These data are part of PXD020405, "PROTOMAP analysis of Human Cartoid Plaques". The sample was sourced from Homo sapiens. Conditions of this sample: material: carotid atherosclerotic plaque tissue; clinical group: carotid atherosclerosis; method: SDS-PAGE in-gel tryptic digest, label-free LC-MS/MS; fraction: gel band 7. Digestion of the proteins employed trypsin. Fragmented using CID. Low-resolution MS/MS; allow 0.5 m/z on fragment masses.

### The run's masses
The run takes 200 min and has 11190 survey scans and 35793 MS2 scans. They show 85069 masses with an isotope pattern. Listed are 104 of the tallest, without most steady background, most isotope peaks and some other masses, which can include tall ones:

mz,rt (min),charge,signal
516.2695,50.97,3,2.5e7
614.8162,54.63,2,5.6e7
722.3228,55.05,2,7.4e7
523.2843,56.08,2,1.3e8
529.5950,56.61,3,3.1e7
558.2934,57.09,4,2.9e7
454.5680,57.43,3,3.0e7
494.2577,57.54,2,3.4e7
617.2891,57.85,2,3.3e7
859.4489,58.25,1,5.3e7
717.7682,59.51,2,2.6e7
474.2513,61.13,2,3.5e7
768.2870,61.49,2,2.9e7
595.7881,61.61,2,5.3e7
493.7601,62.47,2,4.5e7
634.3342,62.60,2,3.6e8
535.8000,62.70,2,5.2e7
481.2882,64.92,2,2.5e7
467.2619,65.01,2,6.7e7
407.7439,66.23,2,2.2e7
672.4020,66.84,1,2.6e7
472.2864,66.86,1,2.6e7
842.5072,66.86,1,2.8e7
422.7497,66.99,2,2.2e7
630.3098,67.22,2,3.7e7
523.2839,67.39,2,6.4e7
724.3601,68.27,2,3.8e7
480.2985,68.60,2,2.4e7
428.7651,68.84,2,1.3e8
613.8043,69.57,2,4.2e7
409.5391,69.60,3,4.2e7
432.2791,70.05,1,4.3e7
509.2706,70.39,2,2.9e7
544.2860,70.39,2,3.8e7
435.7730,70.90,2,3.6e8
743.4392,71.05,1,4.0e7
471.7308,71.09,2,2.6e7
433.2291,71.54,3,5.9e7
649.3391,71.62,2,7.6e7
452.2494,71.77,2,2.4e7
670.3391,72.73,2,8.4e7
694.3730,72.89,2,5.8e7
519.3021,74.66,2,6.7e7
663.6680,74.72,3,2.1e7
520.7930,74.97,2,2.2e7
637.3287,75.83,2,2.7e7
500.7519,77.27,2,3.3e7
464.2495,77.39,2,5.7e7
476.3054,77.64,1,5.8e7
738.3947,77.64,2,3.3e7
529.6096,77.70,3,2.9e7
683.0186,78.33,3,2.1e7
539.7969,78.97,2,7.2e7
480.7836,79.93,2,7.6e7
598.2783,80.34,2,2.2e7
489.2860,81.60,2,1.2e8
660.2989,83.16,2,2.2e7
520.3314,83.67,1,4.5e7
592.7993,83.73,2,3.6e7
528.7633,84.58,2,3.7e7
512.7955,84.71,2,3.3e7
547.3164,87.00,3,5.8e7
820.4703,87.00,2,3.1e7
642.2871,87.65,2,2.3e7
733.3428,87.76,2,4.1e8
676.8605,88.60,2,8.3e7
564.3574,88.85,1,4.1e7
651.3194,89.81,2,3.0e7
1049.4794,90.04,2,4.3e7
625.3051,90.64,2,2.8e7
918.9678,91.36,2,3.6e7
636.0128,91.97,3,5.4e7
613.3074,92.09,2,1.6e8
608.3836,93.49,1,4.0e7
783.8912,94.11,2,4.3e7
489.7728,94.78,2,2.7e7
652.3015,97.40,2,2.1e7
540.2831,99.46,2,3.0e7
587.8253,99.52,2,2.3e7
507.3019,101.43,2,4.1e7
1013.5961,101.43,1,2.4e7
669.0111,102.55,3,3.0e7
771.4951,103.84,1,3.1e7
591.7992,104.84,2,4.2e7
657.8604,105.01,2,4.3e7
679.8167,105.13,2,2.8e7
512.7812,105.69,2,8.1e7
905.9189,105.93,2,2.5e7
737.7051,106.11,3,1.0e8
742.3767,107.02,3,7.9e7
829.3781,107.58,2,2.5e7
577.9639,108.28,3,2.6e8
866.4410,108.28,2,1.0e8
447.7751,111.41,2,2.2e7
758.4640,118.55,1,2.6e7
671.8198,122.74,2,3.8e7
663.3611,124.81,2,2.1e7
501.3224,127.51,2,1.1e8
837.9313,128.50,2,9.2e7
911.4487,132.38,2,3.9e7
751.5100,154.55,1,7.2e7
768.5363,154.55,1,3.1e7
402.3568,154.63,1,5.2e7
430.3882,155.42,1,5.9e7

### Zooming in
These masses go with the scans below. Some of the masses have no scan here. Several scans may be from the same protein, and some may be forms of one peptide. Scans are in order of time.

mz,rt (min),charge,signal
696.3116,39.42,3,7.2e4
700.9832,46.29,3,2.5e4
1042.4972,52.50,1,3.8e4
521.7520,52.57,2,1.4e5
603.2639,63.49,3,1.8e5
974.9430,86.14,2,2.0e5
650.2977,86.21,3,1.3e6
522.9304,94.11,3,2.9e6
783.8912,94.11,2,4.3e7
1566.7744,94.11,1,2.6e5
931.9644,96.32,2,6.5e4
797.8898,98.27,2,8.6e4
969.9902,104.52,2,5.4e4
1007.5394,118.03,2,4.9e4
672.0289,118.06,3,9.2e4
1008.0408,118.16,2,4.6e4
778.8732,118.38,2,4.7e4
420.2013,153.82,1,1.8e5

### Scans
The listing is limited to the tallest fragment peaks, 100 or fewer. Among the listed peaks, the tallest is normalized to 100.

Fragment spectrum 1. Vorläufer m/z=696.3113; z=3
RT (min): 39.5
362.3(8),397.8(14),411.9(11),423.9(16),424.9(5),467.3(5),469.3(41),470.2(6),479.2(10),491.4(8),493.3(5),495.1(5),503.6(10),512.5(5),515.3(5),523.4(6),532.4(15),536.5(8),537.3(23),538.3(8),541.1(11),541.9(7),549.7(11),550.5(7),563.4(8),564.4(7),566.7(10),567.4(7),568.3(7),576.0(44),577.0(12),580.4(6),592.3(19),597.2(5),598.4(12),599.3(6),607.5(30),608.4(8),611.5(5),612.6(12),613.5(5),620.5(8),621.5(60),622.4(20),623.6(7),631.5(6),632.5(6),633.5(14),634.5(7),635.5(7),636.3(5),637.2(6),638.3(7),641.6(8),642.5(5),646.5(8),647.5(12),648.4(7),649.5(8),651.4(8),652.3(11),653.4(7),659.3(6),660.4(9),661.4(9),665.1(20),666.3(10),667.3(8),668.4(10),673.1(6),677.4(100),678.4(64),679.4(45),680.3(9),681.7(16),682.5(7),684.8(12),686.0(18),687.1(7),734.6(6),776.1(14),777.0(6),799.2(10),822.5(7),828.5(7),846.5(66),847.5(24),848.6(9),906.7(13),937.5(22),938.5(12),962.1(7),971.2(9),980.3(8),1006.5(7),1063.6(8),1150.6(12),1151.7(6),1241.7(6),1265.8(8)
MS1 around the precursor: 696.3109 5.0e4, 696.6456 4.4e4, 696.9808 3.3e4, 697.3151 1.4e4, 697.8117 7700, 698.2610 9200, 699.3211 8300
Possible identities: {"HRQDWVDSGC[Carbamidomethyl]PEESKEK": "high"}
From: Plexin domain-containing protein 2 (PLXDC2, Q6UX71)
What each peak is:
ion	m/z
b6++	411.9
y7++	423.9
b7++	469.3
y4	491.4
y9++ or b9-H2O++	532.4
b4	537.3
b4 M+1	538.3
y10++	576.0
b10-H2O++	612.6
y5	620.5
b10++	621.5
y11++	633.5
b12++	734.6
y13++	776.1
b13++	799.2
b6	822.5
y7-H2O	828.5
y7	846.5
y7 M+1	847.5
b15++	906.7
b7	937.5
b7 M+1	938.5
b16++	971.2
y9	1063.6
y10	1150.6
y10 M+1	1151.7
b10	1241.7
y11	1265.8

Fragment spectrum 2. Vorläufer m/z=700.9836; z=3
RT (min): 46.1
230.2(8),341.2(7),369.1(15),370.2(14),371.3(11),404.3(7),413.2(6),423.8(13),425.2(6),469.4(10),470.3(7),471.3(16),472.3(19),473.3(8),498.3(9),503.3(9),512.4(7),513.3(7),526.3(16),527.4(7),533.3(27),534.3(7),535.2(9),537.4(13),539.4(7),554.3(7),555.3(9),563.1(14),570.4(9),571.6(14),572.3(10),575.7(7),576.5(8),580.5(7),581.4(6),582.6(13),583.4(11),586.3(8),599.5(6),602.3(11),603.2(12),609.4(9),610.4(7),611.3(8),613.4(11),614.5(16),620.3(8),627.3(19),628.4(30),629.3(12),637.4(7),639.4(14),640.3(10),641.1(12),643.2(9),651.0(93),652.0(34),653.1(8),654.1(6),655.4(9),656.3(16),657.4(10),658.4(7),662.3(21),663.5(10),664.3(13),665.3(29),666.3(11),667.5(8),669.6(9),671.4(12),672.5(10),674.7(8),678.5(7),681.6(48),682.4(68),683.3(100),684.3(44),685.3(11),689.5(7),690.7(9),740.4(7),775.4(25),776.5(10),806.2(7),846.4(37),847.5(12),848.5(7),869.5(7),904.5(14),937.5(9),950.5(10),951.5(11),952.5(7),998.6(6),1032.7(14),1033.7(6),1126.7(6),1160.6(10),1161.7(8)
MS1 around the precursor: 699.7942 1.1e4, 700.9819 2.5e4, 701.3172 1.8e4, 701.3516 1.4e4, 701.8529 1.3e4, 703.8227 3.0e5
Compared with scan 1, the neutral mass is about 14.02 Da heavier. Recurring here: scan 1's b4, b7, b7++, y5, y7 and y7++. Shifted by that mass, divided by the ion's charge: scan 1's b10++ to 628.4, y10++ to 582.6.
Possible identities: {"HRQDWVDSGC[Propionamide]PEESKEK": "medium"}
From: Plexin domain-containing protein 2 (PLXDC2, Q6UX71), if the peptide is right
What each peak is:
ion	m/z
y7++	423.8
b7++	469.4
b4	537.4
y9++	539.4
y10++	582.6
y5-H2O	602.3
y5	620.3
b10++	628.4
y7	846.4
y7 M+1	847.5
y15++ or b15-H2O++	904.5
b7	937.5

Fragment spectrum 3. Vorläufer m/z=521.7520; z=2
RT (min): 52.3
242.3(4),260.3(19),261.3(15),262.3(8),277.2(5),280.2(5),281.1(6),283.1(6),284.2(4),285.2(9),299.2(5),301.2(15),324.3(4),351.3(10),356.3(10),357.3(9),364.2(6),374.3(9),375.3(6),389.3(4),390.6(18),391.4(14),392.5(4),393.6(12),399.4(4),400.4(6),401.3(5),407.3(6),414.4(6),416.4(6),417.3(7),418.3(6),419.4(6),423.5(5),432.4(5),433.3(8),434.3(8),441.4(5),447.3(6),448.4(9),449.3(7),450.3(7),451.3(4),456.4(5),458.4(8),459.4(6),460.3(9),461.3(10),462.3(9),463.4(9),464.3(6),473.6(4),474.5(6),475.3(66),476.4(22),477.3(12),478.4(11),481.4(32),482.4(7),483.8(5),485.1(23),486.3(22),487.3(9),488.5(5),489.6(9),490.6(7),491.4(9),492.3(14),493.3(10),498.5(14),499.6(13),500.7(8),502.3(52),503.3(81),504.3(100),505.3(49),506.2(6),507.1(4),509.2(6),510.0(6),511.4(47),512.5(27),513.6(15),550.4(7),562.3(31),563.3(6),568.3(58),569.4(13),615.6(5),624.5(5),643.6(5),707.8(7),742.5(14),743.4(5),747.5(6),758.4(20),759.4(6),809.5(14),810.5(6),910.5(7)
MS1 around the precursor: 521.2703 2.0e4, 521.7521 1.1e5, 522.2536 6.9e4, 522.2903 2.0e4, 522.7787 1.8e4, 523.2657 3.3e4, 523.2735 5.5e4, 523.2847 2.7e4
Possible identities: {"GVQPVSC[Propionamide]PAN": "fairly high"}
From: Laminin subunit alpha-2 (LAMA2, P24043)
What each peak is:
ion	m/z
b3	285.2
y3	301.2
b4-H2O	364.2
y4	475.3
y4 M+1	476.4
b5	481.4
b5 M+1	482.4
b6-H2O	550.4
y5	562.3
y5 M+1	563.3
b6	568.3
b6 M+1	569.4
b7	742.5
b7 M+1	743.4
y7	758.4
y7 M+1	759.4
b9	910.5

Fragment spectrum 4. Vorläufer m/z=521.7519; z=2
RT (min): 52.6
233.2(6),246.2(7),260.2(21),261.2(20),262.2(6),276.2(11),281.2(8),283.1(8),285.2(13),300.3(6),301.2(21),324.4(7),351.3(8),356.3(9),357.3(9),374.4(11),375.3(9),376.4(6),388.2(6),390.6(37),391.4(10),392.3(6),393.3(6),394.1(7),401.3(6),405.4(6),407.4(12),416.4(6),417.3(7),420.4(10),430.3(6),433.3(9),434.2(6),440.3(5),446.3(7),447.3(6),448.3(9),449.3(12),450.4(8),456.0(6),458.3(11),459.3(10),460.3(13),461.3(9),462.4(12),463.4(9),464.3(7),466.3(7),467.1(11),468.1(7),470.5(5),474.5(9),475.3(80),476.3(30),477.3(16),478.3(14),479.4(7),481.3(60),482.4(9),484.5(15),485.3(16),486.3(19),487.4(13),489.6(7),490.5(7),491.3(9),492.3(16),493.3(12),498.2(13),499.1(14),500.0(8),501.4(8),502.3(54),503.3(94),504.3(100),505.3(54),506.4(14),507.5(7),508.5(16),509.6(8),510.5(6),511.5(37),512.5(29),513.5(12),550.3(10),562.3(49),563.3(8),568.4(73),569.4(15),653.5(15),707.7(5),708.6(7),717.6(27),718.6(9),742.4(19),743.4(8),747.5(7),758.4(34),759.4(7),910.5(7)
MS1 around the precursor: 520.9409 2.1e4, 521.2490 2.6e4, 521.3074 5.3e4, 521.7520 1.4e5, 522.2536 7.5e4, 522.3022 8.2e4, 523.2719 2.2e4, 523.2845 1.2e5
Same precursor as scan 3 and at about the same time. The peaks in common include scan 3's b5, b6, b7, b9, y3, y4, y5 and y7.
Possible identities: {"GVQPVSC[Propionamide]PAN": "fairly high"}
From: Laminin subunit alpha-2 (LAMA2, P24043)
What each peak is:
ion	m/z
y3-H2O	283.1
b3	285.2
y3	301.2
y4	475.3
y4 M+1	476.3
b5	481.3
b5 M+1	482.4
b6-H2O	550.3
y5	562.3
y5 M+1	563.3
b6	568.4
b6 M+1	569.4
b7	742.4
b7 M+1	743.4
y7	758.4
y7 M+1	759.4
b9	910.5

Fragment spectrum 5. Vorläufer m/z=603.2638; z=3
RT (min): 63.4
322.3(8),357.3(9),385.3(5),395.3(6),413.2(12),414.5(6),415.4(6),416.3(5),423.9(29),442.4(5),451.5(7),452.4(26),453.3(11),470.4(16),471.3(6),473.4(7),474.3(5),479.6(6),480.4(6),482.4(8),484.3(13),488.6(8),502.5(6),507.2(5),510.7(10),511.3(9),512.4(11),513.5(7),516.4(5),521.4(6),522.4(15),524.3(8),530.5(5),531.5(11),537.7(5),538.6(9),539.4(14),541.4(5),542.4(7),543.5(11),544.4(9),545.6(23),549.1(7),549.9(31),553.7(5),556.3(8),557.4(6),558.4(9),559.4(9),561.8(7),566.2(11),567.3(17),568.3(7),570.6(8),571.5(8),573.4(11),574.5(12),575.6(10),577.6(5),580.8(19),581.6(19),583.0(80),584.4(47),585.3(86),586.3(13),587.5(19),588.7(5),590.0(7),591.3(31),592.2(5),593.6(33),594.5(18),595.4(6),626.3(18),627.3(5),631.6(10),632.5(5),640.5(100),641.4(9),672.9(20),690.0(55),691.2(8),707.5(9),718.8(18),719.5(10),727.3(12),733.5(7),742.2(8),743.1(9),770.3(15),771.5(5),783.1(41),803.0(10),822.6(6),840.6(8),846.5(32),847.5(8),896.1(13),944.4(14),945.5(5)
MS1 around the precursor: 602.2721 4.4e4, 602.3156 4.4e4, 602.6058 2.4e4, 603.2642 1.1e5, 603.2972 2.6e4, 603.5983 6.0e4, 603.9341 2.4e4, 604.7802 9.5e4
Possible identities: {"QDWVDSGC[Propionamide]PEESKEK": "fairly high"}
From: Plexin domain-containing protein 2 (PLXDC2, Q6UX71)
What each peak is:
ion	m/z
y7++	423.9
y8++	510.7
y9++	539.4
y10++	583.0
b5-H2O	626.3
y11++	640.5
y12++	690.0
y13++	783.1
y7	846.5
y7 M+1	847.5

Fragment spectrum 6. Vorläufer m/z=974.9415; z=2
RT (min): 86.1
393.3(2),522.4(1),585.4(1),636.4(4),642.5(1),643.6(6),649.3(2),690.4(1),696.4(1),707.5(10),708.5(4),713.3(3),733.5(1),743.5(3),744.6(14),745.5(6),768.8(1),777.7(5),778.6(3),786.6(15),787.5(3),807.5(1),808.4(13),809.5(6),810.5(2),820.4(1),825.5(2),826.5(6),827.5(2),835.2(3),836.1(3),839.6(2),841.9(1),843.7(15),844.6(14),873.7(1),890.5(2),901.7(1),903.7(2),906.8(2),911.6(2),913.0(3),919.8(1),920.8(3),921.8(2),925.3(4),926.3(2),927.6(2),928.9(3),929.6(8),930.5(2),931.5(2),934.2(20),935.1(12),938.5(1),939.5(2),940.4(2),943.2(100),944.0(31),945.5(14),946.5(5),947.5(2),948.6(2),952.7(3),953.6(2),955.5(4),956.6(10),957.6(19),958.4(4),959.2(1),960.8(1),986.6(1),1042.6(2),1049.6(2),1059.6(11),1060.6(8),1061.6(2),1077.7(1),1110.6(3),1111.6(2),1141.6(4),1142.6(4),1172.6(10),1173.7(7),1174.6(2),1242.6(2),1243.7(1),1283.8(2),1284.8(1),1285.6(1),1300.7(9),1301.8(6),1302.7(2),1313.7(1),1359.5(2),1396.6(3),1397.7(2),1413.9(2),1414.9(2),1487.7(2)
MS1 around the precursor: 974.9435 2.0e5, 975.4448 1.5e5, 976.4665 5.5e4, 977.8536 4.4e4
Possible identities: {"M[Oxidation]DDSALQLNHTANEFAR": "high"}
From: Sorting nexin-18 (SNX18, Q96RF0)
What each peak is:
ion	m/z
y3	393.3
y5	636.4
b6	649.3
y6	707.5
y6 M+1	708.5
y14++	786.6
y7	808.4
y7 M+1	809.5
y8	945.5
y8 M+1	946.5
y9-NH3	1042.6
y9	1059.6
y9 M+1	1060.6
b10	1141.6
y10	1172.6
y10 M+1	1173.7
y11	1300.7
y11 M+1	1301.8
y12	1413.9
y12 M+1	1414.9

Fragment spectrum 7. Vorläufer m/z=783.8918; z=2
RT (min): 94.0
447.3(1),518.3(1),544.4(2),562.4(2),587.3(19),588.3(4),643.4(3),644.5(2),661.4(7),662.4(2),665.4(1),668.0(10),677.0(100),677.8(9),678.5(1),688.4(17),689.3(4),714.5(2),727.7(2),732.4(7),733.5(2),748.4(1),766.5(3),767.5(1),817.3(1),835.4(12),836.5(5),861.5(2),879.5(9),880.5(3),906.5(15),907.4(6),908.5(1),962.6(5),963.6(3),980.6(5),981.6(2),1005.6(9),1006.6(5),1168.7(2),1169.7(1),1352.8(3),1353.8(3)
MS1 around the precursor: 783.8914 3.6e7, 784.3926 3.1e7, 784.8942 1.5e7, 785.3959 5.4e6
Possible identities: {"ITPSYVAFTPEGER": "high"}
From: Endoplasmic reticulum chaperone BiP (HSPA5, P11021)
What each peak is:
ion	m/z
b5-H2O	544.4
y5	587.3
y5 M+1	588.3
b6-H2O	643.4
b6	661.4
b6 M+1	662.4
y12-H2O++	668.0
y12++	677.0
y6	688.4
y6 M+1	689.3
b7	732.4
b7 M+1	733.5
y7	835.4
y7 M+1	836.5
b8-H2O	861.5
b8	879.5
b8 M+1	880.5
y8	906.5
y8 M+1	907.4
b9-H2O	962.6
b9-H2O M+1	963.6
b9	980.6
b9 M+1	981.6
y9	1005.6
y9 M+1	1006.6
y12	1352.8
y12 M+1	1353.8

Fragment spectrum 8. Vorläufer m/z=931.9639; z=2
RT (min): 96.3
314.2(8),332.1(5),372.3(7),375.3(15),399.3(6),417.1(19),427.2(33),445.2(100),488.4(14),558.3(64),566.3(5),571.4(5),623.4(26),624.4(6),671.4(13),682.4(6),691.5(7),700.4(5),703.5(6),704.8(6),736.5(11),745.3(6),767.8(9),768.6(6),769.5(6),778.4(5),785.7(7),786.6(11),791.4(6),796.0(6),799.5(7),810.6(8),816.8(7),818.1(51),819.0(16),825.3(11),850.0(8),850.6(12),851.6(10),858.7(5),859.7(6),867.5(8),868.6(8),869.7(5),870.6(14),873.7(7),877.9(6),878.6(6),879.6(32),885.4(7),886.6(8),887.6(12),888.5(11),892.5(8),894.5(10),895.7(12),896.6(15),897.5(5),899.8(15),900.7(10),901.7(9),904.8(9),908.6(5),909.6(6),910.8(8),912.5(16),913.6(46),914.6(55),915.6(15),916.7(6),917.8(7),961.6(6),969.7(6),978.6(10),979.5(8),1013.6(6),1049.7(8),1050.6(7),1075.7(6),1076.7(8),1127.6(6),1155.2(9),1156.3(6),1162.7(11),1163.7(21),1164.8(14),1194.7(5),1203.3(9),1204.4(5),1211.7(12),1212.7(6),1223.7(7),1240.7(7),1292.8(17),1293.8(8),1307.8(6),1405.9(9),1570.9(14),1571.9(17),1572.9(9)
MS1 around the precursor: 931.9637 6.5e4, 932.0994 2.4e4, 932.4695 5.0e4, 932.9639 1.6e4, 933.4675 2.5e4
Possible identities: {"TLDGALENAQNLGYQGAK": "high"}
From: Protein-glucosylgalactosylhydroxylysine glucosidase (PGGHG, Q32M88)
What each peak is:
ion	m/z
y5	566.3
b6	571.4
y6	623.4
y6 M+1	624.4
b7-H2O	682.4
b7	700.4
y13++	703.5
y7	736.5
y15++	767.8
a8	786.6
y16++	825.3
y8	850.6
b9-H2O	867.5
b9-NH3	868.6
b9-NH3 M+1	869.7
b9	885.4
y9-NH3	961.6
y9	978.6
y9 M+1	979.5
b10	1013.6
y10	1049.7
y10 M+1	1050.6
b11	1127.6
y11	1163.7
y11 M+1	1164.8
b12-NH3	1223.7
b12	1240.7
y12	1292.8
y12 M+1	1293.8
y13	1405.9
b15-H2O	1570.9
b15-NH3	1571.9
b15-NH3 M+1	1572.9

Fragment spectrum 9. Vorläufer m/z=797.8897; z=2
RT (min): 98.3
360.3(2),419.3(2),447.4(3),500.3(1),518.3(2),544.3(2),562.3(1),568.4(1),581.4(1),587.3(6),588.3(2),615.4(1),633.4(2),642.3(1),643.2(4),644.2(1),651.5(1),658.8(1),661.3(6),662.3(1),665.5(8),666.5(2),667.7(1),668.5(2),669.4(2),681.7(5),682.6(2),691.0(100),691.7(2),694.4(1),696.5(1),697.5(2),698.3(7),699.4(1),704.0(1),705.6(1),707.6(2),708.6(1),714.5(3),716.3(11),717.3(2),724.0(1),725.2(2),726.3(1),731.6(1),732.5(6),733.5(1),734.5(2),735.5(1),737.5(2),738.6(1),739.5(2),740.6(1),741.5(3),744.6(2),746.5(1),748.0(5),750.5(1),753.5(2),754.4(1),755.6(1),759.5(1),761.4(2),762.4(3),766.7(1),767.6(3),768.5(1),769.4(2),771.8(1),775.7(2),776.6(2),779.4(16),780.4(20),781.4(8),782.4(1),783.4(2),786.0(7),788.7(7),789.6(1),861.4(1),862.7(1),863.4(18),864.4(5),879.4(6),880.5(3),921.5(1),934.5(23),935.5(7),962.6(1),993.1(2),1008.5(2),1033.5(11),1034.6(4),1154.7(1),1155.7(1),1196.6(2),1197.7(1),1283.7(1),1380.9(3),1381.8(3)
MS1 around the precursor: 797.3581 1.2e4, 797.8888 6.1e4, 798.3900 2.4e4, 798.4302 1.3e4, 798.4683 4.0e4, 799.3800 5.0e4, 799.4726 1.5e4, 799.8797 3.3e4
Against scan 7, this peptide measures about 28.00 Da heavier. Shared peaks include that scan's b6, b7, b8 and y5. Shifted by that mass, divided by the ion's charge: scan 7's y6 to 716.3, y7 to 863.4, y8 to 934.5, y9 to 1033.5, y12++ to 691.0.
Possible identities: {"ITPSYVAFT[Formyl]PEGER": "fairly high"}
From: Endoplasmic reticulum chaperone BiP (HSPA5, P11021)
What each peak is:
ion	m/z
y5	587.3
y5 M+1	588.3
b6	661.3
b6 M+1	662.3
y12++	691.0
y6-H2O	698.3
y6-H2O M+1	699.4
b7-H2O	714.5
y6	716.3
y6 M+1	717.3
b7	732.5
b7 M+1	733.5
y13++	741.5
y7	863.4
y7 M+1	864.4
b8	879.4
b8 M+1	880.5
y8	934.5
y8 M+1	935.5
y9	1033.5
y9 M+1	1034.6

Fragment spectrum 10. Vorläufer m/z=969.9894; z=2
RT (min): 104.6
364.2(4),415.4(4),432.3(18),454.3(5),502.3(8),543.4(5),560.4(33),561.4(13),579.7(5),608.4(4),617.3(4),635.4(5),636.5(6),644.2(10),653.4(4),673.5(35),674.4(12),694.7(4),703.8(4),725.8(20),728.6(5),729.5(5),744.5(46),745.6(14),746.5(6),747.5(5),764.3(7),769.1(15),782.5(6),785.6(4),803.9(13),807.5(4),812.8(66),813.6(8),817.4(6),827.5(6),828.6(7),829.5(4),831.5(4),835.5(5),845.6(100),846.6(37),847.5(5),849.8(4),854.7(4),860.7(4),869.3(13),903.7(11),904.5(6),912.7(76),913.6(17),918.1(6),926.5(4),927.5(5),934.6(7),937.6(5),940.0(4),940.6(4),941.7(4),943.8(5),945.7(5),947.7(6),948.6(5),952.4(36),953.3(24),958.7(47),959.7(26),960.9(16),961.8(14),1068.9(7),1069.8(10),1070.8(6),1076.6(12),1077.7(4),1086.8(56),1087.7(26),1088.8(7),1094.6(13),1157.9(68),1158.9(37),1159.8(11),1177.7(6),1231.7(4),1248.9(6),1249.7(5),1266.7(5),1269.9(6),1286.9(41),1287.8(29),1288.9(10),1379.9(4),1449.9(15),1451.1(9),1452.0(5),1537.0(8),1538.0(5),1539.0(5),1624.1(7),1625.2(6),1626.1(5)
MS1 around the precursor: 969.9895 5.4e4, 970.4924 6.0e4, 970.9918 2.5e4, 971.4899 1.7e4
Possible identities: {"DSISSYEAQITALKQER": "high"}
From: Rab GTPase-binding effector protein 2 (RABEP2, Q9H5N1)
What each peak is:
ion	m/z
y3-NH3	415.4
y3	432.3
y4-NH3	543.4
y4	560.4
y4 M+1	561.4
b6-H2O	635.4
y11++	644.2
b6	653.4
y5	673.5
y5 M+1	674.4
y12++	725.8
y6	744.5
y6 M+1	745.6
b7-H2O	764.3
y13++	769.1
b7	782.5
y14++	812.8
y7-H2O	827.5
y7-NH3	828.6
y7-NH3 M+1	829.5
b8-H2O	835.5
y7	845.6
y7 M+1	846.6
y15++	869.3
y16-H2O++	903.7
y16++	912.7
y8-H2O	940.6
y8-NH3	941.7
y8	958.7
y8 M+1	959.7
parent-H2O++	960.9
y9-NH3	1069.8
y9-NH3 M+1	1070.8
b10-H2O	1076.6
y9	1086.8
y9 M+1	1087.7
b10	1094.6
y10	1157.9
y10 M+1	1158.9
b11-H2O	1177.7
b12	1266.7
y11	1286.9
y11 M+1	1287.8
b13	1379.9
y12	1449.9
y12 M+1	1451.1
y13	1537.0
y13 M+1	1538.0
y14	1624.1
y14 M+1	1625.2

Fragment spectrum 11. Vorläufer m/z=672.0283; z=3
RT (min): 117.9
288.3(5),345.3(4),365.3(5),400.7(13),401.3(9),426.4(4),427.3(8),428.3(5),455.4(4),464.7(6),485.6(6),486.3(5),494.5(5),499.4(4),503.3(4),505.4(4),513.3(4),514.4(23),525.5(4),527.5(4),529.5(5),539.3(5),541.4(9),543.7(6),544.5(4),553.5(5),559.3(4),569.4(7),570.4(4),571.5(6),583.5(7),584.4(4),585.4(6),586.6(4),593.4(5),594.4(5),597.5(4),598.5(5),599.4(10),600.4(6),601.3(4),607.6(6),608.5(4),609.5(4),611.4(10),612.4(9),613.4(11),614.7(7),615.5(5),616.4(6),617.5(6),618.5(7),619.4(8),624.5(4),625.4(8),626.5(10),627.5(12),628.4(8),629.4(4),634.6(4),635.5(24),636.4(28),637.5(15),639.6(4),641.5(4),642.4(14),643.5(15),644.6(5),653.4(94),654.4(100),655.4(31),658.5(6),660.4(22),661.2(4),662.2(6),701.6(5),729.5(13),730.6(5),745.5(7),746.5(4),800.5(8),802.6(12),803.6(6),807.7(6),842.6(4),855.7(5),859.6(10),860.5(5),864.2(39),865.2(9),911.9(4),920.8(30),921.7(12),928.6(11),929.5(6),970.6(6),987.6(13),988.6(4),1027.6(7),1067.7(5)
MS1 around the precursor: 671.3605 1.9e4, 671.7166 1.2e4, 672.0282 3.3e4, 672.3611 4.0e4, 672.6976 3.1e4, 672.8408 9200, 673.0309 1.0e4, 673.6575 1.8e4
Possible identities: {"QM[Oxidation]QVLLAQVQNSEQLLR": "fairly high"}
From: Rab GTPase-binding effector protein 2 (RABEP2, Q9H5N1)
What each peak is:
ion	m/z
y2	288.3
y3	401.3
b4	503.3
b9++	514.4
y4	529.5
b5	616.4
b11-H2O++	626.5
b11++	635.5
y11++	643.5
y5	658.5
b6	729.5
b6 M+1	730.6
y6	745.5
y6 M+1	746.5
b7	800.5
y7	859.6
y7 M+1	860.5
b15++	864.2
b16++	920.8
b8	928.6
b8 M+1	929.5
y8	987.6
y8 M+1	988.6
b9	1027.6

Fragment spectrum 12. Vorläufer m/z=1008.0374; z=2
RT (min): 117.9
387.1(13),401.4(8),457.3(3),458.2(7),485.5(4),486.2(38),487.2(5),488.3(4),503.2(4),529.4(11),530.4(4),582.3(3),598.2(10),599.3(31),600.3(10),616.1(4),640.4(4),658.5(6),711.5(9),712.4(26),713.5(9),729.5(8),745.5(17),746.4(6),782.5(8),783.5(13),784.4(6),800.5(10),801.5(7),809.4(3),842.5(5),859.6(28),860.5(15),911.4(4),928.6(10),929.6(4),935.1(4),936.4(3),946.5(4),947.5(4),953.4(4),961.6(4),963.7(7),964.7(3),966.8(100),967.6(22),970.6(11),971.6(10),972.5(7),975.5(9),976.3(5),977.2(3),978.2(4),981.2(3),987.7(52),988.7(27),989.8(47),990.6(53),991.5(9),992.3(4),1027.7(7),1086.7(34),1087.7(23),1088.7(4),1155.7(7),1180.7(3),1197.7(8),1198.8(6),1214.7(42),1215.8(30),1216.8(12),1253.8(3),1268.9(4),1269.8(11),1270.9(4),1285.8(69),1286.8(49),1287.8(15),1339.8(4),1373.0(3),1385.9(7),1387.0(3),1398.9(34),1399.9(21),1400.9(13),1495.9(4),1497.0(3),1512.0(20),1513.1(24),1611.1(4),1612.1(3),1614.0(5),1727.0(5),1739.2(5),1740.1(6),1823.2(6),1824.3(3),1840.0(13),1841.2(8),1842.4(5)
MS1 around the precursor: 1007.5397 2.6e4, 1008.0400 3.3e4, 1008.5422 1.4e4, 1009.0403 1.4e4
Possible identities: {"QM[Oxidation]QVLLAQVQNSEQLLR isolated at M+1": "fairly high"}
From: Rab GTPase-binding effector protein 2 (RABEP2, Q9H5N1)
What each peak is:
ion	m/z
b3-NH3	387.1
y3	401.4
b4-NH3	486.2
b4-NH3 M+1	487.2
b4	503.2
y4	529.4
y4 M+1	530.4
b5-H2O	598.2
b5-NH3	599.3
b5-NH3 M+1	600.3
y5-H2O	640.4
y5	658.5
b6-H2O	711.5
b6-NH3	712.4
b6-NH3 M+1	713.5
b6	729.5
y6	745.5
y6 M+1	746.4
b7-H2O	782.5
b7-NH3	783.5
b7-NH3 M+1	784.4
b7	800.5
y7-NH3	842.5
y7	859.6
y7 M+1	860.5
b8	928.6
b8 M+1	929.6
y8-NH3	970.6
y8	987.7
y8 M+1	988.7
b9	1027.7
y9	1086.7
y9 M+1	1087.7
b10	1155.7
y10-NH3	1197.7
y10-NH3 M+1	1198.8
y10	1214.7
y10 M+1	1215.8
b11	1269.8
b11 M+1	1270.9
y11	1285.8
y11 M+1	1286.8
b12-NH3	1339.8
y12	1398.9
y12 M+1	1399.9
y13	1512.0
y13 M+1	1513.1
y14	1611.1
y14 M+1	1612.1
b14	1614.0
b15	1727.0
y15	1739.2
y15 M+1	1740.1
b16	1840.0
b16 M+1	1841.2

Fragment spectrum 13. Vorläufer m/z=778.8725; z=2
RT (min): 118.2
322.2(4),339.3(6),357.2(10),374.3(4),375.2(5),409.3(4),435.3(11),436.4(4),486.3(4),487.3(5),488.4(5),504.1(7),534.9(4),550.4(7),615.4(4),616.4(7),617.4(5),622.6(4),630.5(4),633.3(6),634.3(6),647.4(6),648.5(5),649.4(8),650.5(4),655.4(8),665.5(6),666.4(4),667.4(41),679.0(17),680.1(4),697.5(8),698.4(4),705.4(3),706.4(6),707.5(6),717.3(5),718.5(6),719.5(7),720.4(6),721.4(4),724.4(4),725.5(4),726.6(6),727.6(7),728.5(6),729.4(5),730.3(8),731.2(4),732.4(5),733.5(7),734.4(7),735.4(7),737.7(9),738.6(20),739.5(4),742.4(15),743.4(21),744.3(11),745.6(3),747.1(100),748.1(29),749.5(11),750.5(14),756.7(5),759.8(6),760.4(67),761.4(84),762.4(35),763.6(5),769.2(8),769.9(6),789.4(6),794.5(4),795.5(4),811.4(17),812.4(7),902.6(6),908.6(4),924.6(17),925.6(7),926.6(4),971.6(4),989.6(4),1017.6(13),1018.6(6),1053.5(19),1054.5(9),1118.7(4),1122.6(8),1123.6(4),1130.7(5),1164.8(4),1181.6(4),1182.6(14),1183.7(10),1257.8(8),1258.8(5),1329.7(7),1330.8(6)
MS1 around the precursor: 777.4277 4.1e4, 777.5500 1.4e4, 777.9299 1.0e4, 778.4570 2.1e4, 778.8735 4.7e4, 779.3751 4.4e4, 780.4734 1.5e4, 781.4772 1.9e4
Possible identities: {"[Formyl]-AKFEELNM[Oxidation]DLFR": "medium", "AK[Formyl]FEELNM[Oxidation]DLFR": "very low"}
From: Endoplasmic reticulum chaperone BiP (HSPA5, P11021)
What each peak is (best match):
ion	m/z
y2	322.2
b3-H2O	357.2
b3	375.2
y3	435.3
y3 M+1	436.4
b4-H2O	486.3
b4-NH3	487.3
y4	550.4
b5-H2O	615.4
b5-NH3	616.4
b5	633.3
y5	697.5
y5 M+1	698.4
y6	811.4
y6 M+1	812.4
y7	924.6
y7 M+1	925.6
y8	1053.5
y8 M+1	1054.5
b9	1122.6
b9 M+1	1123.6
y9	1182.6
y9 M+1	1183.7
y10	1329.7
y10 M+1	1330.8

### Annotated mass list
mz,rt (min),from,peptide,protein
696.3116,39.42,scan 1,HRQDWVDSGC[Carbamidomethyl]PEESKEK,PLXDC2
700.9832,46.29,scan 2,HRQDWVDSGC[Propionamide]PEESKEK (uncertain),"PLXDC2, if the peptide is right"
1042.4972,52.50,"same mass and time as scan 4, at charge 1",GVQPVSC[Propionamide]PAN,LAMA2
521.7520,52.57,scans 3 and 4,GVQPVSC[Propionamide]PAN,LAMA2
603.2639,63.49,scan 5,QDWVDSGC[Propionamide]PEESKEK,PLXDC2
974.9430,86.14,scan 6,M[Oxidation]DDSALQLNHTANEFAR,SNX18
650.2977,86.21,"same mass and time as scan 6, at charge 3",M[Oxidation]DDSALQLNHTANEFAR,SNX18
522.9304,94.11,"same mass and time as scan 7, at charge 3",ITPSYVAFTPEGER,HSPA5
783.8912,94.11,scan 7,ITPSYVAFTPEGER,HSPA5
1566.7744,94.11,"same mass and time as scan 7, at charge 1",ITPSYVAFTPEGER,HSPA5
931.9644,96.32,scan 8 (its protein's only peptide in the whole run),TLDGALENAQNLGYQGAK,PGGHG (rests on one peptide)
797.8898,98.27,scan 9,ITPSYVAFT[Formyl]PEGER,HSPA5
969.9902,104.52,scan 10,DSISSYEAQITALKQER,RABEP2
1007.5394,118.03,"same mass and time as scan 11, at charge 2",QM[Oxidation]QVLLAQVQNSEQLLR,RABEP2
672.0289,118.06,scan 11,QM[Oxidation]QVLLAQVQNSEQLLR,RABEP2
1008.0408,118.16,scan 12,QM[Oxidation]QVLLAQVQNSEQLLR isolated at M+1,RABEP2
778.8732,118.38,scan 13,[Formyl]-AKFEELNM[Oxidation]DLFR (site uncertain),HSPA5
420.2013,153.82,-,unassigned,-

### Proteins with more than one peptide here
- Scans 1 and 5: 2 peptides of Plexin domain-containing protein 2 (PLXDC2, Q6UX71). These scans cover residues 362-378 of its 529 residues. Scan 2 may belong here too.
- Scans 7, 9 and 13: 2 peptides of Endoplasmic reticulum chaperone BiP (HSPA5, P11021). These scans cover residues 61-74 and 325-336 of its 654 residues.
- Scans 10, 11 and 12: 2 peptides of Rab GTPase-binding effector protein 2 (RABEP2, Q9H5N1). These scans cover residues 92-108 and 330-346 of its 569 residues.